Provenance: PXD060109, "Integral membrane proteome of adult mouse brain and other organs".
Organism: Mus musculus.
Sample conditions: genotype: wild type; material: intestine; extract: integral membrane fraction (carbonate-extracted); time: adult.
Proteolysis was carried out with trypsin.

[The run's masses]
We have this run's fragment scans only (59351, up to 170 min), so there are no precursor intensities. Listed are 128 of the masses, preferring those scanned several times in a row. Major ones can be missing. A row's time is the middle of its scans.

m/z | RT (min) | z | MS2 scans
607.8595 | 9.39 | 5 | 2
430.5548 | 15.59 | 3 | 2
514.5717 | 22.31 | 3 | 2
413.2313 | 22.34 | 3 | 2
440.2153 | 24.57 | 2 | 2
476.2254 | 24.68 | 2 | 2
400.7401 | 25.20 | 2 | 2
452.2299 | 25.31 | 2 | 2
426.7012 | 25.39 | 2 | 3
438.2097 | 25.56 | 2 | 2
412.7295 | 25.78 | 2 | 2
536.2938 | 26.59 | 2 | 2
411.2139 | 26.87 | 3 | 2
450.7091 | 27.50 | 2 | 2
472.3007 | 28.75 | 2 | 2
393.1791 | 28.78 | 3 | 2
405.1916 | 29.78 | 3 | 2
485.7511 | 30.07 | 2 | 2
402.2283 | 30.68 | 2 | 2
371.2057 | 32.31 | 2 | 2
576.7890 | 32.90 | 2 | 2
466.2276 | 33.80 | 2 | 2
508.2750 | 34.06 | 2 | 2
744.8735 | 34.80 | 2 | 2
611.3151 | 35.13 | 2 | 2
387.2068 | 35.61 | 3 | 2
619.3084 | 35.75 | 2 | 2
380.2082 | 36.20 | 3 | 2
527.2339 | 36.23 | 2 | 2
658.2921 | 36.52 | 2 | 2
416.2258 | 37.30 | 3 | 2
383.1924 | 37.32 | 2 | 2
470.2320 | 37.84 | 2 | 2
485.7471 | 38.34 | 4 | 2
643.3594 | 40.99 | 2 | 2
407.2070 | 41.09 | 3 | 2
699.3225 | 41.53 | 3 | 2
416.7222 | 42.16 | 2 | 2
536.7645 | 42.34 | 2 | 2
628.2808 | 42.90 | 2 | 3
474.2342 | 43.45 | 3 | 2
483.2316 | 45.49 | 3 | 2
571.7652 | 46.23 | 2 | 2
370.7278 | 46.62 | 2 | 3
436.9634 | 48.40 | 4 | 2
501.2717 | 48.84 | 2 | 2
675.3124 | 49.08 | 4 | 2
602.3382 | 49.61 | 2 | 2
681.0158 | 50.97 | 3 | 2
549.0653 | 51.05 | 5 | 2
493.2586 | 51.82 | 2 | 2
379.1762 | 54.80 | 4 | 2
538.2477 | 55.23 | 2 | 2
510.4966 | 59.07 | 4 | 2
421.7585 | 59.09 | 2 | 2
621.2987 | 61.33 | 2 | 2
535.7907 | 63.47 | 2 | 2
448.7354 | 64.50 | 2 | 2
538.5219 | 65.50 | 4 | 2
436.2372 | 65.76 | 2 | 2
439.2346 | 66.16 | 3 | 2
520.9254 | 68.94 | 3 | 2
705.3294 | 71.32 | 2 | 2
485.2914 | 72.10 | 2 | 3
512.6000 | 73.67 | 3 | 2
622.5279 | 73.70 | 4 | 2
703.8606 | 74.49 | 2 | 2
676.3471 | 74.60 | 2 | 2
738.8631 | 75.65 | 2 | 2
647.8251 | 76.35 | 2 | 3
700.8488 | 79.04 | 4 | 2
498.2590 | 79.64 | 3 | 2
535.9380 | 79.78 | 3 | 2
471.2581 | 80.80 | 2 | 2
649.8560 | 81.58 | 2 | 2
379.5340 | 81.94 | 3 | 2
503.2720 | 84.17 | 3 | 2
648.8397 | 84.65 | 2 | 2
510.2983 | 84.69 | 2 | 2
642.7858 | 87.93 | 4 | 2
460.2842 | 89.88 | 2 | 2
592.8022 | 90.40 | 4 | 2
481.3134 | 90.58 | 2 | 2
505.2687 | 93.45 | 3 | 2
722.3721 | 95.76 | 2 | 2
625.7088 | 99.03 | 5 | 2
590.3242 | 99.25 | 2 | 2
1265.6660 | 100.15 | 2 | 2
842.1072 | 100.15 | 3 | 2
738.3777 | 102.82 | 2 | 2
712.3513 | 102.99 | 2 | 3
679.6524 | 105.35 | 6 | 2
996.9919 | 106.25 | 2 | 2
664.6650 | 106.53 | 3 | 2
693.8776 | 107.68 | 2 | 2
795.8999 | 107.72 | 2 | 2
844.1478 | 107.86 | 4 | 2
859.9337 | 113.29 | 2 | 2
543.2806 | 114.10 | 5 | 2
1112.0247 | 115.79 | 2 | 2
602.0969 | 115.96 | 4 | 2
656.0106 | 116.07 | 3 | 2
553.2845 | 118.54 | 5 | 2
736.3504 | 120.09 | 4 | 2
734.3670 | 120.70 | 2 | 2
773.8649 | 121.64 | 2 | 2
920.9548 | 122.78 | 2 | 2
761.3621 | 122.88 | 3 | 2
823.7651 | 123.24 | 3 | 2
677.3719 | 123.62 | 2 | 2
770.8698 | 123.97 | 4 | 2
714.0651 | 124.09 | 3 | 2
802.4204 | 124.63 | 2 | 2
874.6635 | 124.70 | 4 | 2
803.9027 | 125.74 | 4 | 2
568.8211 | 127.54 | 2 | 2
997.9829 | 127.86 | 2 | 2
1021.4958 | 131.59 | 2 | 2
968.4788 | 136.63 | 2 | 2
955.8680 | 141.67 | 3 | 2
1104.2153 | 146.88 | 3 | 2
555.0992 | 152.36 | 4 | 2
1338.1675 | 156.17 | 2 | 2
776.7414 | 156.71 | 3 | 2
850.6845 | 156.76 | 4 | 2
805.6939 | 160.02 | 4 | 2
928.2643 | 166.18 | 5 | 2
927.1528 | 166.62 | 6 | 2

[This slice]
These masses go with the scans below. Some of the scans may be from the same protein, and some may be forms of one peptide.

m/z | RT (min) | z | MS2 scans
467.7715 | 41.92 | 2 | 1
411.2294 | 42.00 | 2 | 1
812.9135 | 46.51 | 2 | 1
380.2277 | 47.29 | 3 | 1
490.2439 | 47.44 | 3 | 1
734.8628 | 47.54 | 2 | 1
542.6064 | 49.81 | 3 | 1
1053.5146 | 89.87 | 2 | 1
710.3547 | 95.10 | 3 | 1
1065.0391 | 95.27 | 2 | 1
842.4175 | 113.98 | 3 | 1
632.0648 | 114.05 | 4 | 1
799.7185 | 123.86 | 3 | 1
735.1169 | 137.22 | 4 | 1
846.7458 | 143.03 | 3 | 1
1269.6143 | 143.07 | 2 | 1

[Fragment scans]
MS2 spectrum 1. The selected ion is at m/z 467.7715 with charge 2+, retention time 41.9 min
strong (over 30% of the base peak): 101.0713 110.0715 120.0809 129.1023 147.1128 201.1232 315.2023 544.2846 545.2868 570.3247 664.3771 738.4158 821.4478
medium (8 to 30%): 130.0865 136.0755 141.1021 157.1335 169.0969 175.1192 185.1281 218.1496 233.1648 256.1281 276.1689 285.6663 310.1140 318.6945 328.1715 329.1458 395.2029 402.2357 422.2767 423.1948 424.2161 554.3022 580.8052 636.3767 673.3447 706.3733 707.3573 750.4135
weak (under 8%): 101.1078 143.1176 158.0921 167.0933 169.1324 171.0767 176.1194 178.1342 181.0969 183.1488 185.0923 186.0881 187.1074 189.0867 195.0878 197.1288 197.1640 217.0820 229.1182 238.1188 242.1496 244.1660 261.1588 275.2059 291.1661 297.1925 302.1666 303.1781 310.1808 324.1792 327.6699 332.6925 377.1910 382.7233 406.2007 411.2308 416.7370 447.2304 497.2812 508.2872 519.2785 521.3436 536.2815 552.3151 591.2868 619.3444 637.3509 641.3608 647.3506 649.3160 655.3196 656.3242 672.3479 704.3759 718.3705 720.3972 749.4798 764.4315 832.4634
ID: IANDVFKK
Confidence in the match: almost certain
From: Long-chain fatty acid transport protein 4 (Slc27a4, Q91VE0)
Ions assigned: 101.1078 (imm. K), 120.0809 (imm. F), 129.1023 (y1-H2O), 130.0865 (y1-NH3), 147.1128 (y1), 157.1335 (a2), 185.1281 (b2), 275.2059 (y2), 310.1808 (y5-NH3++), 318.6945 (y5++), 411.2308 (y7++), 422.2767 (y3), 521.3436 (y4), 619.3444 (y5-NH3), 636.3767 (y5), 750.4135 (y6), 821.4478 (y7)
Another precursor seems to contribute: KLLDGHPAPASPAK (3+, m/z 467.93): 218.1496 (y2), 315.2023 (y3), 402.2357 (y4), 570.3247 (y6), 641.3608 (y7), 664.3771 (b6), 738.4158 (y8), 832.4634 (b8)

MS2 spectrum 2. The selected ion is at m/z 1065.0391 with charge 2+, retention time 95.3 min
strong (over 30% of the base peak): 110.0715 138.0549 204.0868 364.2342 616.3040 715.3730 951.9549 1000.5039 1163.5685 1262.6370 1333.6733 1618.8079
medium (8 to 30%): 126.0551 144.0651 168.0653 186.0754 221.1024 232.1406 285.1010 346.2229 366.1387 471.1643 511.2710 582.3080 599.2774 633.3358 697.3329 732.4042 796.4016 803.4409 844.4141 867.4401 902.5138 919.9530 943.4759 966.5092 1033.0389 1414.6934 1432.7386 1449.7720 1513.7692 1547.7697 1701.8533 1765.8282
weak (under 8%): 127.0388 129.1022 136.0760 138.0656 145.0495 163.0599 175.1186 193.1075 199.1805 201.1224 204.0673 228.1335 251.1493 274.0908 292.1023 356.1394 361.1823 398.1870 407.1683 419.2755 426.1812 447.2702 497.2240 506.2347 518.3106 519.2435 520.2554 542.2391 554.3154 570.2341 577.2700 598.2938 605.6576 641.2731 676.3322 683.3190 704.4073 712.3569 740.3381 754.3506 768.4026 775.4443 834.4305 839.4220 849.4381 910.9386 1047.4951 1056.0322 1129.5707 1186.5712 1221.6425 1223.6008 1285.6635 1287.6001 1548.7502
ID: LLHM(ox)ADVAVYGVEVPGTEGR
Confidence in the match: almost certain
From: Long-chain fatty acid transport protein 4 (Slc27a4, Q91VE0)
Ions assigned: 110.0715 (imm. H), 136.0760 (imm. Y), 175.1186 (y1), 199.1805 (a2), 232.1406 (y2), 251.1493 (internal LH), 285.1010 (internal HM(ox)), 346.2229 (b3-H2O), 356.1394 (internal HM(ox)A), 361.1823 (y3), 364.2342 (b3), 398.1870 (internal LHM(ox)), 447.2702 (b4-CH4SO), 471.1643 (internal HM(ox)AD), 511.2710 (b4), 518.3106 (b5-CH4SO), 554.3154 (a5), 582.3080 (b5), 598.2938 (y6-H2O), 599.2774 (y6-NH3), 616.3040 (y6), 633.3358 (b6-CH4SO), 697.3329 (b6), 715.3730 (y7), 732.4042 (b7-CH4SO), 768.4026 (a7), 796.4016 (b7), 803.4409 (b8-CH4SO), 834.4305 (b16++), 844.4141 (y8), 867.4401 (b8), 902.5138 (b9-CH4SO), 919.9530 (y18-CH4SO++), 943.4759 (y9), 951.9549 (y18++), 966.5092 (b9), 1000.5039 (y10), 1033.0389 (p-CH4SO++), 1056.0322 (p-H2O++), 1129.5707 (b10), 1163.5685 (y11), 1262.6370 (y12), 1285.6635 (b12), 1333.6733 (y13), 1414.6934 (b13), 1432.7386 (y14), 1449.7720 (b14-CH4SO), 1513.7692 (b14), 1547.7697 (y15), 1618.8079 (y16), 1701.8533 (y17-CH4SO), 1765.8282 (y17)

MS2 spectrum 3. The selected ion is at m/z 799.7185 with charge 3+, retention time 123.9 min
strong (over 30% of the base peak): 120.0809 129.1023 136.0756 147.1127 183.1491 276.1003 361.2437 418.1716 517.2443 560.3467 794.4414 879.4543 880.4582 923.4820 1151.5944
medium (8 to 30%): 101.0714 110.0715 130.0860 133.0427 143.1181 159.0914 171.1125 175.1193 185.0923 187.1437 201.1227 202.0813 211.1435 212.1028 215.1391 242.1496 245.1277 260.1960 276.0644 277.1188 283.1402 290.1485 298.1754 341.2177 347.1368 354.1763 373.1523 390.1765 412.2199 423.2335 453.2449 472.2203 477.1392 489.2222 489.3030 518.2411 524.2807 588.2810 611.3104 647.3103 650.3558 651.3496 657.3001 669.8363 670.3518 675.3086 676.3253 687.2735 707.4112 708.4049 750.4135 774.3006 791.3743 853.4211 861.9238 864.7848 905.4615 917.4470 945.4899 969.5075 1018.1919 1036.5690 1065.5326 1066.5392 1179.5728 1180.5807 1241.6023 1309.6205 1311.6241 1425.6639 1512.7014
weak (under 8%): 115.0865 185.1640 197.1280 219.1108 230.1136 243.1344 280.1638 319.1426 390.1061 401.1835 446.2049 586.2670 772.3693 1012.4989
ID: AGM(ox)AAVASPISNC(cam)DLESFAQTLK
Confidence in the match: almost certain
From: Long-chain fatty acid transport protein 4 (Slc27a4, Q91VE0)
Ions assigned: 101.0714 (a2), 120.0809 (imm. F), 129.1023 (y1-H2O), 130.0860 (y1-NH3), 133.0427 (imm. C(cam)), 143.1181 (internal AV-CO), 147.1127 (y1), 171.1125 (internal AV), 183.1491 (internal PI-CO), 185.0923 (internal SP), 187.1437 (internal TL-CO), 197.1280 (internal TL-H2O), 201.1227 (internal IS), 202.0813 (internal SN), 211.1435 (internal PI), 212.1028 (b3-CH4SO), 215.1391 (internal TL), 219.1108 (internal FA), 230.1136 (internal QT), 242.1496 (internal AAV), 243.1344 (internal LE), 260.1960 (y2), 276.0644 (internal C(cam)D), 276.1003 (b3), 280.1638 (internal SPI-H2O), 283.1402 (b4-CH4SO), 298.1754 (internal SPI), 319.1426 (a4), 347.1368 (b4), 354.1763 (b5-CH4SO), 361.2437 (y3), 390.1061 (internal NC(cam)D), 412.2199 (internal PISN), 418.1716 (b5), 453.2449 (y8-H2O++), 477.1392 (internal SNC(cam)D), 489.3030 (y4), 517.2443 (b6), 524.2807 (b7-CH4SO), 560.3467 (y5), 588.2810 (b7), 611.3104 (b8-CH4SO), 647.3103 (y11-H2O++), 657.3001 (b8-H2O), 675.3086 (b8), 687.2735 (internal PISNC(cam)D), 707.4112 (y6), 772.3693 (b9), 794.4414 (y7), 861.9238 (y15++), 905.4615 (y8-H2O), 923.4820 (y8), 1036.5690 (y9), 1151.5944 (y10), 1311.6241 (y11), 1425.6639 (y12), 1512.7014 (y13)

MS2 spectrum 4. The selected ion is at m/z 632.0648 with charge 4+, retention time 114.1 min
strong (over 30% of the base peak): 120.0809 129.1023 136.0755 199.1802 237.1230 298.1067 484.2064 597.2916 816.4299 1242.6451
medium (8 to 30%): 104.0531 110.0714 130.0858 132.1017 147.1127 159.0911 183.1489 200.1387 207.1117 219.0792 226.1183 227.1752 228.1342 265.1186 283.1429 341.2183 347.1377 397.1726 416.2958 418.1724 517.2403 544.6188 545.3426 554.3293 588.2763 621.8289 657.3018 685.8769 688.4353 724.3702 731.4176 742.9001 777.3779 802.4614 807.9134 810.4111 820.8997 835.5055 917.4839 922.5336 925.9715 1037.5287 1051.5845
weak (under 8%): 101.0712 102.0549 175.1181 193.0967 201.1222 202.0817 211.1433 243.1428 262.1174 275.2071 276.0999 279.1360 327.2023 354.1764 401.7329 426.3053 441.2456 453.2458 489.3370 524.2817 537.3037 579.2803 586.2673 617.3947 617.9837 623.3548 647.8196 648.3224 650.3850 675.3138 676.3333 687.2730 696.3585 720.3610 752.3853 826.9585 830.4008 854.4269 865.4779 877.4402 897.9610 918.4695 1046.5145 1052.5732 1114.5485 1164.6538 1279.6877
Compared with scan 3, the neutral mass is about 128.10 Da heavier. Recurring here: that scan's b3, b4, b5, b6, b7, b8 and y1. Moved by the same mass: scan 3's y3 to 489.3370 (y4 here), y4 to 617.3947 (y5 here), y5 to 688.4353 (y6 here), y6 to 835.5055 (y7 here), y7 to 922.5336 (y8 here).
ID: AGM(ox)AAVASPISNC(cam)DLESFAQTLKK
Confidence in the match: almost certain
From: Long-chain fatty acid transport protein 4 (Slc27a4, Q91VE0)
Ions assigned: 101.0712 (a2), 102.0549 (imm. E), 104.0531 (imm. M), 120.0809 (imm. F), 129.1023 (y1-H2O), 130.0858 (y1-NH3), 147.1127 (y1), 275.2071 (y2), 276.0999 (b3), 347.1377 (b4), 354.1764 (b5-CH4SO), 418.1724 (b5), 453.2458 (b6-CH4SO), 489.3370 (y4), 517.2403 (b6), 524.2817 (b7-CH4SO), 588.2763 (b7), 617.3947 (y5), 657.3018 (b8-H2O), 675.3138 (b8), 687.2730 (internal PISNC(cam)D), 688.4353 (y6), 720.3610 (y12++), 777.3779 (y13++), 820.8997 (y14++), 835.5055 (y7), 877.4402 (y15++), 922.5336 (y8), 925.9715 (y16++), 1051.5845 (y9), 1164.6538 (y10), 1279.6877 (y11)

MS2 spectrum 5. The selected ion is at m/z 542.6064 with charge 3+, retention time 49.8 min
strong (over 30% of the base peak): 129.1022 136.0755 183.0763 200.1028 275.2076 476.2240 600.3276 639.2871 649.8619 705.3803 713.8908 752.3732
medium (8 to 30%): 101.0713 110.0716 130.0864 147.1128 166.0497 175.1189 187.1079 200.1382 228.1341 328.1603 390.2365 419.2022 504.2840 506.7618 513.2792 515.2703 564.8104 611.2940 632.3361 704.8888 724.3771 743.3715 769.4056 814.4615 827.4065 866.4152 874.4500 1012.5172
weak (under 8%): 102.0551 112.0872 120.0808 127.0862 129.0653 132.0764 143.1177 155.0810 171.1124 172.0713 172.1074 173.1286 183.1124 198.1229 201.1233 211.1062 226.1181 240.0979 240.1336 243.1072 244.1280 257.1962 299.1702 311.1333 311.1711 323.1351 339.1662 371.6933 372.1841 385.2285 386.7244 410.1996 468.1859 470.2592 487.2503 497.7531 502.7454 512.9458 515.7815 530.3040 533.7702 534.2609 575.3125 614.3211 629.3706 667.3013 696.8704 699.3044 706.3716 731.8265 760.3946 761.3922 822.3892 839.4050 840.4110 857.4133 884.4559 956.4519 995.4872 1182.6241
ID: RFDGYLNQGANN(deam)KK
Confidence in the match: almost certain
From: Long-chain fatty acid transport protein 4 (Slc27a4, Q91VE0)
Ions assigned: 101.0713 (imm. Q), 112.0872 (imm. R-NH3), 120.0808 (imm. F), 129.1022 (y1-H2O), 130.0864 (y1-NH3), 136.0755 (imm. Y), 147.1128 (y1), 187.1079 (y3-NH3++), 243.1072 (internal GAN), 244.1280 (y4-NH3++), 257.1962 (y2-H2O), 275.2076 (y2), 372.1841 (y7-NH3++), 390.2365 (y3), 419.2022 (b3), 476.2240 (b4), 487.2503 (y4-NH3), 504.2840 (y4), 575.3125 (y5), 611.2940 (a5), 632.3361 (y6), 639.2871 (b5), 667.3013 (b12-H2O++), 724.3771 (a6), 743.3715 (y7-NH3), 752.3732 (b6), 760.3946 (y7), 857.4133 (y8-NH3), 866.4152 (b7)

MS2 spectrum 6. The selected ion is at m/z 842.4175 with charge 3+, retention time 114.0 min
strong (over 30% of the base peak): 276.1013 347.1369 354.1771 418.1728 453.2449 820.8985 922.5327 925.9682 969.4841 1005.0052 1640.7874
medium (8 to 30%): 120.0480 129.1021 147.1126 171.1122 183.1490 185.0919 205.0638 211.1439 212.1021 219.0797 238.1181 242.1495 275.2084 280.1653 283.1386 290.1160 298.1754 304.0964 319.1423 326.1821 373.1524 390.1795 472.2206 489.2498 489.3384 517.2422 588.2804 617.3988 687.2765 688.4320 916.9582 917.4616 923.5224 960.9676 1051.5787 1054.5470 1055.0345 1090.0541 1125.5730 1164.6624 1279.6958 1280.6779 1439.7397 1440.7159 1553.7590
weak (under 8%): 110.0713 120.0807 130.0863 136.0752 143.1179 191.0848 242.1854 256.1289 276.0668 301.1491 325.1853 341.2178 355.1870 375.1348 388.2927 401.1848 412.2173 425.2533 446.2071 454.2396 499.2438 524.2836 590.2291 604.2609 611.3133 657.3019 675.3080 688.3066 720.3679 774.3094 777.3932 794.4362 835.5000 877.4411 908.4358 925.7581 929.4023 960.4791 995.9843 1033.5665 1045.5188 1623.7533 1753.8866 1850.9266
The same neutral mass as scan 4, in a different charge state and at about the same time. The peaks in common include scan 4's y9, y10, y11, y12++, y13++, y14++, y15++ and y16++.
ID: AGM(ox)AAVASPISNC(cam)DLESFAQTLKK
Confidence in the match: almost certain
From: Long-chain fatty acid transport protein 4 (Slc27a4, Q91VE0)
Ions assigned: 120.0807 (imm. F), 129.1021 (y1-H2O), 130.0863 (y1-NH3), 143.1179 (internal AV-CO), 147.1126 (y1), 171.1122 (internal AV), 183.1490 (internal PI-CO), 185.0919 (internal SP), 191.0848 (internal M(ox)A-CO), 205.0638 (internal GM(ox)), 211.1439 (internal PI), 212.1021 (b3-CH4SO), 219.0797 (internal M(ox)A), 238.1181 (internal ASP-H2O), 242.1495 (internal AAV), 242.1854 (internal LK), 256.1289 (internal ASP), 275.2084 (y2), 276.0668 (internal C(cam)D), 276.1013 (b3), 280.1653 (internal SPI-H2O), 283.1386 (b4-CH4SO), 290.1160 (internal M(ox)AA), 298.1754 (internal SPI), 301.1491 (internal AQT), 319.1423 (a4), 347.1369 (b4), 354.1771 (b5-CH4SO), 388.2927 (y3), 390.1795 (a5), 412.2173 (internal PISN), 418.1728 (b5), 453.2449 (b6-CH4SO), 489.2498 (a6), 489.3384 (y4), 517.2422 (b6), 524.2836 (b7-CH4SO), 588.2804 (b7), 611.3133 (b8-CH4SO), 617.3988 (y5), 657.3019 (b8-H2O), 675.3080 (b8), 687.2765 (internal PISNC(cam)D), 688.4320 (y6), 720.3679 (y12++), 777.3932 (y13++), 820.8985 (y14++), 835.5000 (y7), 877.4411 (y15++), 916.9582 (y16-H2O++), 917.4616 (y16-NH3++), 922.5327 (y8), 925.9682 (y16++), 960.4791 (y17-H2O++), 960.9676 (y17-NH3++), 969.4841 (y17++), 995.9843 (y18-H2O++), 1005.0052 (y18++), 1033.5665 (y9-H2O), 1045.5188 (y19-H2O++), 1051.5787 (y9), 1054.5470 (y19++), 1090.0541 (y20++), 1125.5730 (y21++), 1164.6624 (y10), 1279.6958 (y11), 1553.7590 (y13), 1623.7533 (y14-NH3), 1640.7874 (y14), 1753.8866 (y15), 1850.9266 (y16)

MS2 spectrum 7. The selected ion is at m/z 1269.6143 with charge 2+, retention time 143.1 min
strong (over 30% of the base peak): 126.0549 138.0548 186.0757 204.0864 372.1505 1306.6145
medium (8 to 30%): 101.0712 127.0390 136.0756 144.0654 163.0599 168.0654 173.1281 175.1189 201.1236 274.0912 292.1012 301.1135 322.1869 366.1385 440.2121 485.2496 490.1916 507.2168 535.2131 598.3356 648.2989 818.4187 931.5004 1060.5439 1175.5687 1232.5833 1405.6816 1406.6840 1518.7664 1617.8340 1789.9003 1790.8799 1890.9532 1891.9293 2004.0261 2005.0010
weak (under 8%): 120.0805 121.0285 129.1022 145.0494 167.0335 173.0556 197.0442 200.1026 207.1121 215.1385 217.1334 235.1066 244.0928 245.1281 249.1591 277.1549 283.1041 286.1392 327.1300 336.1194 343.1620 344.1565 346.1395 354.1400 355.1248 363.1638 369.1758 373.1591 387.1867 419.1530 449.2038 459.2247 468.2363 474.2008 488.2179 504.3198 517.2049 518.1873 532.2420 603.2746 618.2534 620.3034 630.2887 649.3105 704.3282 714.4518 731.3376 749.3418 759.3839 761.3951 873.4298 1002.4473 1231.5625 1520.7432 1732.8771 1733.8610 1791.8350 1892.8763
ID: GDQAYLTGDVLVMDELGYLYFR
Confidence in the match: almost certain
From: Long-chain fatty acid transport protein 4 (Slc27a4, Q91VE0)
Ions assigned: 101.0712 (imm. Q), 120.0805 (imm. F), 136.0756 (imm. Y), 173.0556 (b2), 175.1189 (y1), 283.1041 (b3-H2O), 301.1135 (b3), 322.1869 (y2), 344.1565 (a4), 354.1400 (b4-H2O), 355.1248 (b4-NH3), 363.1638 (internal QAY), 372.1505 (b4), 387.1867 (internal LTGD), 459.2247 (internal LVMD), 485.2496 (y3), 507.2168 (a5), 517.2049 (b5-H2O), 518.1873 (b5-NH3), 535.2131 (b5), 598.3356 (y4), 620.3034 (a6), 630.2887 (b6-H2O), 648.2989 (b6), 731.3376 (b7-H2O), 749.3418 (b7), 761.3951 (y5), 818.4187 (y6), 931.5004 (y7), 1002.4473 (b10-H2O), 1060.5439 (y8), 1175.5687 (y9), 1232.5833 (y21-NH3++), 1306.6145 (y10), 1405.6816 (y11), 1406.6840 (y11 isotope), 1518.7664 (y12), 1617.8340 (y13), 1732.8771 (y14), 1789.9003 (y15), 2004.0261 (y17)

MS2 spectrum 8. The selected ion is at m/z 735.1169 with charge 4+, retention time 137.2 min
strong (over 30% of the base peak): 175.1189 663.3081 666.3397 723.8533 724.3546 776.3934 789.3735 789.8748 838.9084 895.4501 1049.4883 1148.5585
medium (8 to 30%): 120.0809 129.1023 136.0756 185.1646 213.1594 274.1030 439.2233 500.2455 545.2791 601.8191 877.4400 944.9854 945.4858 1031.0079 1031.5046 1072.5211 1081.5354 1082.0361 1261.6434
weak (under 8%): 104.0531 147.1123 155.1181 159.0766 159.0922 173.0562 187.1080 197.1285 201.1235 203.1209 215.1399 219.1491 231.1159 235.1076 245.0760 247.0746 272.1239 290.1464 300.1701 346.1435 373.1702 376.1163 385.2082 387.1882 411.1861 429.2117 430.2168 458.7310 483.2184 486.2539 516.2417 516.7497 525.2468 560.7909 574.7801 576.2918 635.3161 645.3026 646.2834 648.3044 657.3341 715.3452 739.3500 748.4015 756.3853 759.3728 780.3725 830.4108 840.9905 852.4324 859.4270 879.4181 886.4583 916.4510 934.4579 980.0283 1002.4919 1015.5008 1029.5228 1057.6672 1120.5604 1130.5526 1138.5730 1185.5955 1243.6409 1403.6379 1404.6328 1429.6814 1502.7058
Relative to scan 7, this peptide measures about 399.22 Da heavier. Shared peaks include that scan's y1. Moved by the same mass: scan 7's b5 to 934.4579 (b9 here), b7 to 1148.5585 (b11 here).
ID: KGDQAYLTGDVLVMDELGYLYFRDR
Confidence in the match: almost certain
From: Long-chain fatty acid transport protein 4 (Slc27a4, Q91VE0)
Ions assigned: 104.0531 (imm. M), 120.0809 (imm. F), 136.0756 (imm. Y), 159.0766 (internal TG), 173.0562 (internal GD), 175.1189 (y1), 185.1646 (internal VL-CO), 197.1285 (internal LT-H2O), 203.1209 (internal VM-CO), 213.1594 (internal VL), 215.1399 (internal LT), 231.1159 (internal VM), 235.1076 (internal AY), 245.0760 (internal DE), 247.0746 (internal MD), 272.1239 (internal GDV), 274.1030 (internal TGD), 290.1464 (y2), 346.1435 (internal VMD), 373.1702 (internal TGDV), 376.1163 (internal MDE), 385.2082 (internal GDVL), 387.1882 (internal LTGD), 429.2117 (b4), 430.2168 (b8-H2O++), 439.2233 (b8++), 458.7310 (b9-H2O++), 483.2184 (b5-NH3), 500.2455 (b5), 516.2417 (b10-H2O++), 525.2468 (b10++), 545.2791 (y8++), 574.7801 (b11++), 576.2918 (y4-NH3), 601.8191 (y9++), 635.3161 (a6), 645.3026 (b6-H2O), 646.2834 (b6-NH3), 657.3341 (y10-H2O++), 663.3081 (b6), 666.3397 (y10++), 715.3452 (y11-NH3++), 723.8533 (y11++), 724.3546 (y11++ isotope), 739.3500 (y5-NH3), 748.4015 (a7), 756.3853 (y5), 759.3728 (b7-NH3), 776.3934 (b7), 780.3725 (y12-H2O++), 789.3735 (y12++), 789.8748 (y12++ isotope), 838.9084 (y13++), 852.4324 (y6-NH3), 859.4270 (b8-H2O), 877.4400 (b8), 895.4501 (y14++), 916.4510 (b9-H2O), 934.4579 (b9), 944.9854 (y15++), 945.4858 (y15++ isotope), 1002.4919 (y16++), 1015.5008 (y7-NH3), 1031.0079 (y17++), 1031.5046 (y17++ isotope), 1049.4883 (b10), 1072.5211 (y8-NH3), 1081.5354 (y18++), 1082.0361 (y18++ isotope), 1120.5604 (a11), 1130.5526 (b11-H2O), 1148.5585 (b11), 1185.5955 (y9-NH3), 1243.6409 (b12-H2O), 1261.6434 (b12), 1429.6814 (y11-NH3)

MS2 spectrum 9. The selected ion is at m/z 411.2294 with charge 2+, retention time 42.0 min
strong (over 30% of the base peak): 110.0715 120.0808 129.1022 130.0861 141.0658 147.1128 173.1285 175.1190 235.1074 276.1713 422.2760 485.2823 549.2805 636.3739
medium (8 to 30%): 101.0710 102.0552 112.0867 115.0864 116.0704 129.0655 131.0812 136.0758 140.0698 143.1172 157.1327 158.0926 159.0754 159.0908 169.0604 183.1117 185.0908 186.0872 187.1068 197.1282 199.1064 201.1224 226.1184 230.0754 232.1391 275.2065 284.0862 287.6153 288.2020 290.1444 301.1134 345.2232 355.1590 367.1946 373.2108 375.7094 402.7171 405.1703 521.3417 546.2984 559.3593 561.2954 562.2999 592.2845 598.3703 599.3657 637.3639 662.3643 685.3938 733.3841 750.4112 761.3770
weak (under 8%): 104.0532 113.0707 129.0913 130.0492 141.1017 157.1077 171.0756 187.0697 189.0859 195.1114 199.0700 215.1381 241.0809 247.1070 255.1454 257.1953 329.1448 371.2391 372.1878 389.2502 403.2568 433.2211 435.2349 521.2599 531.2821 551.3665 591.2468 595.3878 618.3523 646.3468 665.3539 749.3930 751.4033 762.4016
Compared with scan 1, this peptide measures about 113.08 Da lighter. Shared peaks include that scan's y1, y2, y3, y4, y5 and y6.
ID: ANDVFKK
Confidence in the match: almost certain
From: Long-chain fatty acid transport protein 4 (Slc27a4, Q91VE0)
Ions assigned: 120.0808 (imm. F), 129.1022 (y1-H2O), 130.0861 (y1-NH3), 147.1128 (y1), 158.0926 (a2), 169.0604 (b2-NH3), 186.0872 (b2), 257.1953 (y2-H2O), 275.2065 (y2), 284.0862 (b3-NH3), 301.1134 (b3), 329.1448 (internal NDV), 367.1946 (y6-NH3++), 375.7094 (y6++), 402.7171 (p-NH3++), 422.2760 (y3), 521.3417 (y4), 618.3523 (y5-H2O), 636.3739 (y5), 733.3841 (y6-NH3), 750.4112 (y6)

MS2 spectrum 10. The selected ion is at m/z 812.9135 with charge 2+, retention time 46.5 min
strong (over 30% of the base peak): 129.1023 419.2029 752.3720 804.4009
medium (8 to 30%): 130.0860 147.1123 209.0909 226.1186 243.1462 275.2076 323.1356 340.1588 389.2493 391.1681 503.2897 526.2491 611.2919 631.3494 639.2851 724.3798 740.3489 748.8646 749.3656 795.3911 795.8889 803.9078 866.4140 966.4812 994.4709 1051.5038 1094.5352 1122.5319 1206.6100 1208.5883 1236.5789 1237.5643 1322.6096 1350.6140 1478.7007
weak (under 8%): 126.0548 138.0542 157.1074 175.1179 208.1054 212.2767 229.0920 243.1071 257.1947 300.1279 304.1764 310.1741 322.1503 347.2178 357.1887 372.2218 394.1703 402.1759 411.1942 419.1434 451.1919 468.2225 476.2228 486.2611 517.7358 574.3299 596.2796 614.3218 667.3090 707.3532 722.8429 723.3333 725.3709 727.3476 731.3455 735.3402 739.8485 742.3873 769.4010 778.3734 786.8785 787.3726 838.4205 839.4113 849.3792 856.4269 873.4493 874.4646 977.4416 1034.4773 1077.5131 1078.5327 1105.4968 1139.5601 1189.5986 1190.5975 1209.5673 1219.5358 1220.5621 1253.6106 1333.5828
Compared with scan 5, this peptide measures about 0.98 Da lighter. Shared peaks include scan 5's b3, b4, b5, b6, b7, y1 and y2. Moved by the same mass: that scan's y3 to 389.2493, y4 to 503.2897, y5 to 574.3299, y6 to 631.3494.
ID: RFDGYLNQGANNKK
Confidence in the match: almost certain
From: Long-chain fatty acid transport protein 4 (Slc27a4, Q91VE0)
Ions assigned: 129.1023 (y1-H2O), 130.0860 (y1-NH3), 147.1123 (y1), 229.0920 (internal NN), 243.1071 (internal NQ), 243.1462 (internal NK), 257.1947 (y2-H2O), 275.2076 (y2), 300.1279 (internal NQG), 304.1764 (b2), 357.1887 (internal NNK), 372.2218 (y3-NH3), 389.2493 (y3), 402.1759 (b3-NH3), 419.2029 (b3), 476.2228 (b4), 486.2611 (y4-NH3), 503.2897 (y4), 517.7358 (b9-NH3++), 526.2491 (b9++), 574.3299 (y5), 611.2919 (a5), 614.3218 (y6-NH3), 631.3494 (y6), 639.2851 (b5), 724.3798 (a6), 731.3455 (b13-NH3++), 735.3402 (b6-NH3), 739.8485 (b13++), 742.3873 (y7-NH3), 752.3720 (b6), 803.9078 (p-H2O++), 804.4009 (p-NH3++), 838.4205 (a7), 849.3792 (b7-NH3), 856.4269 (y8-NH3), 866.4140 (b7), 873.4493 (y8), 966.4812 (a8), 977.4416 (b8-NH3), 994.4709 (b8), 1034.4773 (b9-NH3), 1051.5038 (b9), 1094.5352 (a10), 1105.4968 (b10-NH3), 1122.5319 (b10), 1189.5986 (y11-NH3), 1190.5975 (y11-NH3 isotope), 1206.6100 (y11), 1219.5358 (b11-NH3), 1236.5789 (b11), 1333.5828 (b12-NH3), 1350.6140 (b12), 1478.7007 (b13)

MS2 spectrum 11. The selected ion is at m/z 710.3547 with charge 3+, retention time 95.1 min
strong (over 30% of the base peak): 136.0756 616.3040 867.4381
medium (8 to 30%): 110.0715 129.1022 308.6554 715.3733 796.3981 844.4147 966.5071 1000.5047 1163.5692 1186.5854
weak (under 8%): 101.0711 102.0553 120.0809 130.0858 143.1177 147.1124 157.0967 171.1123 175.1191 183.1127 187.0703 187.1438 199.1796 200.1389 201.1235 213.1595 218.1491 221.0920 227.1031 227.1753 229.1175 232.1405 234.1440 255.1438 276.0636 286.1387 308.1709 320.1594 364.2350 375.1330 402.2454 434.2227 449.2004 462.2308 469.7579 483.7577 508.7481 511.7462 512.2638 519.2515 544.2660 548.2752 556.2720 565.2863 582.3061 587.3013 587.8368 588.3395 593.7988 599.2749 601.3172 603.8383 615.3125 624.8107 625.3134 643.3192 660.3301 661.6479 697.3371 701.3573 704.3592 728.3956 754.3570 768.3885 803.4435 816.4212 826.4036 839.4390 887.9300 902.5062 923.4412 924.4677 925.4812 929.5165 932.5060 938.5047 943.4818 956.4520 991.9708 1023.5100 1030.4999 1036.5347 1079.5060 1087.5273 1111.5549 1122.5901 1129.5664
Same neutral mass as scan 2, in a different charge state and at about the same time. Recurring here: scan 2's y1, y2, y6, y7, y8, y9, y10 and y11.
ID: LLHM(ox)ADVAVYGVEVPGTEGR
Confidence in the match: highly likely
From: Long-chain fatty acid transport protein 4 (Slc27a4, Q91VE0)
Ions assigned: 102.0553 (imm. E), 110.0715 (imm. H), 129.1022 (internal GV-CO), 136.0756 (imm. Y), 143.1177 (internal VA-CO), 157.0967 (internal GV), 171.1123 (internal VA), 175.1191 (y1), 187.0703 (internal AD), 199.1796 (a2), 201.1235 (internal VE-CO), 221.0920 (internal YG), 227.1753 (b2), 229.1175 (internal VE), 232.1405 (y2), 286.1387 (internal ADV), 308.6554 (y6++), 320.1594 (internal VYG), 364.2350 (b3), 434.2227 (b8++), 449.2004 (internal YGVE), 462.2308 (y4), 483.7577 (b9++), 519.2515 (y5), 565.2863 (b10++), 582.3061 (b5), 593.7988 (b11++), 599.2749 (y6-NH3), 616.3040 (y6), 697.3371 (b6), 704.3592 (p-H2O+++), 715.3733 (y7), 796.3981 (b7), 803.4435 (b8-CH4SO), 826.4036 (y8-H2O), 839.4390 (a8), 844.4147 (y8), 867.4381 (b8), 902.5062 (b9-CH4SO), 925.4812 (y9-H2O), 943.4818 (y9), 966.5071 (b9), 1000.5047 (y10), 1111.5549 (b10-H2O), 1122.5901 (b11-CH4SO), 1129.5664 (b10), 1163.5692 (y11), 1186.5854 (b11)

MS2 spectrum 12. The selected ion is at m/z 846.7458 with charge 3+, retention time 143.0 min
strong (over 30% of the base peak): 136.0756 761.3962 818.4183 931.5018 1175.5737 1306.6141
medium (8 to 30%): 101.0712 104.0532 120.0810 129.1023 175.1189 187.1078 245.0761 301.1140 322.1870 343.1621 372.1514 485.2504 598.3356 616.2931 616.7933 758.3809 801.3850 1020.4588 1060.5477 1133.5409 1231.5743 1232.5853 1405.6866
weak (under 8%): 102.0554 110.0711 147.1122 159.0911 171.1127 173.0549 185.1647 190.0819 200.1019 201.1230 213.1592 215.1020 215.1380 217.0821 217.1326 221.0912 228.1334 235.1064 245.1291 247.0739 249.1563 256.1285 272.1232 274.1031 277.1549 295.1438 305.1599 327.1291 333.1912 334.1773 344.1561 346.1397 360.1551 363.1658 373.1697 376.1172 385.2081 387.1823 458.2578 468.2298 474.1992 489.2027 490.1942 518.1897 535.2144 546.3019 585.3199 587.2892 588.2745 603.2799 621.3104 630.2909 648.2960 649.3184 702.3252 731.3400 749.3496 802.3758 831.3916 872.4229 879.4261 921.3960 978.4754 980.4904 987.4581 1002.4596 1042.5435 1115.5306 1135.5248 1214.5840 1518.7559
Same neutral mass as scan 7, in a different charge state and at about the same time. Recurring here: scan 7's y5, y6, y7, y8, y9, y10, y11 and y12.
ID: GDQAYLTGDVLVMDELGYLYFR
Confidence in the match: almost certain
From: Long-chain fatty acid transport protein 4 (Slc27a4, Q91VE0)
Ions assigned: 101.0712 (imm. Q), 102.0554 (imm. E), 104.0532 (imm. M), 120.0810 (imm. F), 136.0756 (imm. Y), 171.1127 (internal LG), 173.0549 (b2), 175.1189 (y1), 185.1647 (internal VL-CO), 187.1078 (internal DV-CO), 200.1019 (internal QA), 213.1592 (internal VL), 215.1020 (internal DV), 215.1380 (internal LT), 217.0821 (internal DE-CO), 221.0912 (internal GY), 235.1064 (internal AY), 245.0761 (internal DE), 247.0739 (internal MD), 272.1232 (internal GDV), 274.1031 (internal TGD), 277.1549 (internal YL), 301.1140 (b3), 305.1599 (y2-NH3), 322.1870 (y2), 334.1773 (internal LGY), 344.1561 (a4), 363.1658 (internal QAY), 372.1514 (b4), 373.1697 (internal TGDV), 376.1172 (internal MDE), 385.2081 (internal GDVL), 468.2298 (y3-NH3), 485.2504 (y3), 489.2027 (internal MDEL), 518.1897 (b5-NH3), 535.2144 (b5), 587.2892 (internal YLYF), 598.3356 (y4), 630.2909 (b6-H2O), 648.2960 (b6), 731.3400 (b7-H2O), 749.3496 (b7), 761.3962 (y5), 801.3850 (y6-NH3), 818.4183 (y6), 921.3960 (b9), 931.5018 (y7), 1002.4596 (b10-H2O), 1020.4588 (b10), 1042.5435 (y8-H2O), 1060.5477 (y8), 1115.5306 (b11-H2O), 1133.5409 (b11), 1175.5737 (y9), 1232.5853 (y21-NH3++), 1306.6141 (y10), 1405.6866 (y11), 1518.7559 (y12)

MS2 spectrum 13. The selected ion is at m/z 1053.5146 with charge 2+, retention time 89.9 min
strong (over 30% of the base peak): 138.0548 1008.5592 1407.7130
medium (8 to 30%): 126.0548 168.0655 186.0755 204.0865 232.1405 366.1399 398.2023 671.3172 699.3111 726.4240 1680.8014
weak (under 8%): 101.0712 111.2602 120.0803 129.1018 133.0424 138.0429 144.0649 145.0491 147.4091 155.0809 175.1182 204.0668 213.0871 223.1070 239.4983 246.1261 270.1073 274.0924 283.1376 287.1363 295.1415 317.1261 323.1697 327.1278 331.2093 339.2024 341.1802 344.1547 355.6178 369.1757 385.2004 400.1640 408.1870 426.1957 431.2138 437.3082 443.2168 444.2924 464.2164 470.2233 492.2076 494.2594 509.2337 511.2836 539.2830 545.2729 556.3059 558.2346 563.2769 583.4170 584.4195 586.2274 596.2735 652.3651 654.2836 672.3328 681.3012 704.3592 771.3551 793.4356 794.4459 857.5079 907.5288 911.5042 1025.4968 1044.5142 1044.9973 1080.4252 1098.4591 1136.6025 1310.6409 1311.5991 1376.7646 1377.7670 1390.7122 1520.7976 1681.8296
ID: GPDGVC(cam)IPC(pam)QPGQPGQLVGR
Confidence in the match: more likely than not
From: Long-chain fatty acid transport protein 4 (Slc27a4, Q91VE0), if the peptide is right
Ions assigned: 101.0712 (imm. Q), 133.0424 (imm. C(cam)), 155.0809 (b2), 175.1182 (y1), 213.0871 (internal PD), 232.1405 (y2), 270.1073 (b3), 283.1376 (internal QPG), 317.1261 (internal GVC(cam)), 327.1278 (b4), 331.2093 (y3), 369.1757 (internal PDGV), 398.2023 (a5), 400.1640 (internal PC(pam)Q), 408.1870 (b5-H2O), 426.1957 (b5), 444.2924 (y4), 558.2346 (a6), 586.2274 (b6), 671.3172 (a7), 681.3012 (b7-H2O), 699.3111 (b7), 704.3592 (y13++), 726.4240 (y7), 911.5042 (y9), 1008.5592 (y10), 1044.5142 (p-H2O++), 1044.9973 (p-NH3++), 1098.4591 (b10), 1136.6025 (y11), 1407.7130 (y13), 1520.7976 (y14)

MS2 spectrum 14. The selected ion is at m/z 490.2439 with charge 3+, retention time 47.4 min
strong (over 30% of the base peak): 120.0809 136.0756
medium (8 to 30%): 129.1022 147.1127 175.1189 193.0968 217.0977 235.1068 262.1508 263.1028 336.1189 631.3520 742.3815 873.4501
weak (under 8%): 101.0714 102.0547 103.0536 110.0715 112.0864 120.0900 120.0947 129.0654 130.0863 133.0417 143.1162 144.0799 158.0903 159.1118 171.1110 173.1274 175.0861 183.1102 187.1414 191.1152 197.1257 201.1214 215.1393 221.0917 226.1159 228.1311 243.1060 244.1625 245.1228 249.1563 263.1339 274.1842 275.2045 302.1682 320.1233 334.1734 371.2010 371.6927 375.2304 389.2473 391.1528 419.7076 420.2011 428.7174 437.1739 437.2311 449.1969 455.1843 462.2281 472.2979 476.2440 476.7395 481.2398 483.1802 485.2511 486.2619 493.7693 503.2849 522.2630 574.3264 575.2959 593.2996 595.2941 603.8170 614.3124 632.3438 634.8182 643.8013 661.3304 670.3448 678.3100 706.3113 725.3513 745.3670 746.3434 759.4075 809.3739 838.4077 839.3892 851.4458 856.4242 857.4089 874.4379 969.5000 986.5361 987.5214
Compared with scan 10, the neutral mass is about 156.10 Da lighter. The peaks in common include scan 10's y1, y2, y3, y4, y5, y6 and y8. Shifted by that mass: that scan's b3 to 263.1028 (b2 here), b4 to 320.1233 (b3 here), b5 to 483.1802 (b4 here).
ID: FDGYLNQGANNKK
Confidence in the match: almost certain
From: Long-chain fatty acid transport protein 4 (Slc27a4, Q91VE0)
Ions assigned: 101.0714 (imm. Q), 120.0809 (imm. F), 129.0654 (internal GA), 129.1022 (y1-H2O), 130.0863 (y1-NH3), 136.0756 (imm. Y), 147.1127 (y1), 193.0968 (internal GY-CO), 221.0917 (internal GY), 228.1311 (internal LN), 235.1068 (a2), 243.1060 (internal NQ), 263.1028 (b2), 275.2045 (y2), 320.1233 (b3), 334.1734 (internal GYL), 336.1189 (internal DGY), 371.6927 (y7-NH3++), 389.2473 (y3), 428.7174 (y8-NH3++), 437.2311 (y8++), 483.1802 (b4), 485.2511 (y9-NH3++), 486.2619 (y4-NH3), 493.7693 (y9++), 503.2849 (y4), 574.3264 (y5), 575.2959 (y10++), 595.2941 (y11-NH3++), 603.8170 (y11++), 631.3520 (y6), 661.3304 (y12++), 742.3815 (y7-NH3), 759.4075 (y7), 856.4242 (y8-NH3), 873.4501 (y8), 969.5000 (y9-NH3), 986.5361 (y9)

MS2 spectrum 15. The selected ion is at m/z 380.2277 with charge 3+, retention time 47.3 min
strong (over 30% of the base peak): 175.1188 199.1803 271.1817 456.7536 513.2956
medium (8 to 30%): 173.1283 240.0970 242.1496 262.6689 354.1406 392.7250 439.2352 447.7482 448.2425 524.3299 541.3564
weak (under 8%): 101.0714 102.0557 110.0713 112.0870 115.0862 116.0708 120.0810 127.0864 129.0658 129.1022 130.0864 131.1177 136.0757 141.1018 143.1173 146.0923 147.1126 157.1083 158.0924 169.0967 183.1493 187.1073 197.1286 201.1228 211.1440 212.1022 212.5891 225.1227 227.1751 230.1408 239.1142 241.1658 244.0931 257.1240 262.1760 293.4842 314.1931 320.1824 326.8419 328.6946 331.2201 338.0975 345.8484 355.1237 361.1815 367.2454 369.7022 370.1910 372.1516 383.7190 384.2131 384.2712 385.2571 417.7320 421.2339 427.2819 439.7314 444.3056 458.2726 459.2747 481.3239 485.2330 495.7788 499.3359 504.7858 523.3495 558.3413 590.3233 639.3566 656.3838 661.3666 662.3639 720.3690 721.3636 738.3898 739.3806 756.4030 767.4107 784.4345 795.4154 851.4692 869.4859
ID: IIQQDPLRR
Confidence in the match: almost certain
From: Long-chain fatty acid transport protein 4 (Slc27a4, Q91VE0)
Ions assigned: 101.0714 (imm. Q), 112.0870 (imm. R-NH3), 157.1083 (y1-H2O), 158.0924 (y1-NH3), 175.1188 (y1), 183.1493 (internal PL-CO), 199.1803 (a2), 211.1440 (internal PL), 227.1751 (b2), 242.1496 (internal IQ), 244.0931 (internal QD), 257.1240 (internal QQ), 262.6689 (y4-NH3++), 271.1817 (y4++), 314.1931 (y2-NH3), 320.1824 (y5-NH3++), 328.6946 (y5++), 331.2201 (y2), 367.2454 (internal PLR), 372.1516 (internal QQD), 383.7190 (y6-H2O++), 384.2131 (y6-NH3++), 392.7250 (y6++), 427.2819 (y3-NH3), 444.3056 (y3), 447.7482 (y7-H2O++), 448.2425 (y7-NH3++), 456.7536 (y7++), 485.2330 (internal IQQD), 504.7858 (y8-NH3++), 513.2956 (y8++), 523.3495 (y4-H2O), 524.3299 (y4-NH3), 541.3564 (y4), 639.3566 (y5-NH3), 656.3838 (y5), 767.4107 (y6-NH3), 784.4345 (y6)

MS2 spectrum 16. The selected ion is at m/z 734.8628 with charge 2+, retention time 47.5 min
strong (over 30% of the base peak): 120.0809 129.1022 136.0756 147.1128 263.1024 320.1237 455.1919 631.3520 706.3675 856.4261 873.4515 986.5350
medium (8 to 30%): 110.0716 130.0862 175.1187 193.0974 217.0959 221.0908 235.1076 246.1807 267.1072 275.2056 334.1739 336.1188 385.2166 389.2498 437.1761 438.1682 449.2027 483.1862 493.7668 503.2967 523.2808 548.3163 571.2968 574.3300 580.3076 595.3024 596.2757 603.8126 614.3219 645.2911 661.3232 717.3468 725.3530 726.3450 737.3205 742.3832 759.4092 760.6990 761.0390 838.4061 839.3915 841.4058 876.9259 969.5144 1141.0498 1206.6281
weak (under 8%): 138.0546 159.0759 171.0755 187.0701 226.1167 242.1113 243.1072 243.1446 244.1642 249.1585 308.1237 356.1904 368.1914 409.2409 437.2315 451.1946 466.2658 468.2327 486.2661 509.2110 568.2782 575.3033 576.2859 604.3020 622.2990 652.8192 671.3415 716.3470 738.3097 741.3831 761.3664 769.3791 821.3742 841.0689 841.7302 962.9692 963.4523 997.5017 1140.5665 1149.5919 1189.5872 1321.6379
The same neutral mass as scan 14, in a different charge state and at about the same time. Shared peaks include scan 14's y7, y8, y8++, y9, y9++, y10++, y11++ and y12++.
ID: FDGYLNQGANNKK
Confidence in the match: almost certain
From: Long-chain fatty acid transport protein 4 (Slc27a4, Q91VE0)
Ions assigned: 120.0809 (imm. F), 129.1022 (y1-H2O), 130.0862 (y1-NH3), 136.0756 (imm. Y), 147.1128 (y1), 193.0974 (internal GY-CO), 221.0908 (internal GY), 235.1076 (a2), 243.1072 (internal NQ), 243.1446 (internal NK), 263.1024 (b2), 275.2056 (y2), 320.1237 (b3), 334.1739 (internal GYL), 336.1188 (internal DGY), 356.1904 (internal LNQ), 389.2498 (y3), 437.2315 (y8++), 449.2027 (internal DGYL), 455.1919 (a4), 483.1862 (b4), 486.2661 (y4-NH3), 493.7668 (y9++), 503.2967 (y4), 568.2782 (a5), 574.3300 (y5), 575.3033 (y10++), 595.3024 (y11-NH3++), 596.2757 (b5), 603.8126 (y11++), 614.3219 (y6-NH3), 631.3520 (y6), 652.8192 (y12-NH3++), 661.3232 (y12++), 726.3450 (p-NH3++), 742.3832 (y7-NH3), 759.4092 (y7), 856.4261 (y8-NH3), 873.4515 (y8), 969.5144 (y9-NH3), 986.5350 (y9), 1149.5919 (y10), 1189.5872 (y11-NH3), 1206.6281 (y11), 1321.6379 (y12)

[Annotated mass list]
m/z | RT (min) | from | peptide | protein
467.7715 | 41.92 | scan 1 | IANDVFKK | Slc27a4
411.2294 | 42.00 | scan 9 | ANDVFKK | Slc27a4
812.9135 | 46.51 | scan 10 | RFDGYLNQGANNKK | Slc27a4
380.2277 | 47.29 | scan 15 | IIQQDPLRR | Slc27a4
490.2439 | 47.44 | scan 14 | FDGYLNQGANNKK | Slc27a4
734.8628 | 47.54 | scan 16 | FDGYLNQGANNKK | Slc27a4
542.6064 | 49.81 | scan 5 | RFDGYLNQGANN(deam)KK | Slc27a4
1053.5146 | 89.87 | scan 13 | GPDGVC(cam)IPC(pam)QPGQPGQLVGR (uncertain) | Slc27a4, if the peptide is right
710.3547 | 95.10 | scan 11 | LLHM(ox)ADVAVYGVEVPGTEGR | Slc27a4
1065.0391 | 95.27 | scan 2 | LLHM(ox)ADVAVYGVEVPGTEGR | Slc27a4
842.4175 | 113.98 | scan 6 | AGM(ox)AAVASPISNC(cam)DLESFAQTLKK | Slc27a4
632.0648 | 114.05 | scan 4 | AGM(ox)AAVASPISNC(cam)DLESFAQTLKK | Slc27a4
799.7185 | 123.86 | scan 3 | AGM(ox)AAVASPISNC(cam)DLESFAQTLK | Slc27a4
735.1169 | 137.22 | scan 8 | KGDQAYLTGDVLVMDELGYLYFRDR | Slc27a4
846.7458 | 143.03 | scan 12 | GDQAYLTGDVLVMDELGYLYFR | Slc27a4
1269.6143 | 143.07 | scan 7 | GDQAYLTGDVLVMDELGYLYFR | Slc27a4

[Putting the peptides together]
- Scans 1, 2, 3, 4, 5, 6, 7, 8, 9, 10, 11, 12, 14, 15 and 16: 10 peptides of Long-chain fatty acid transport protein 4 (Slc27a4, Q91VE0). These scans cover residues 451-504 and 528-571 of its 643 residues. Scan 13 may belong here too.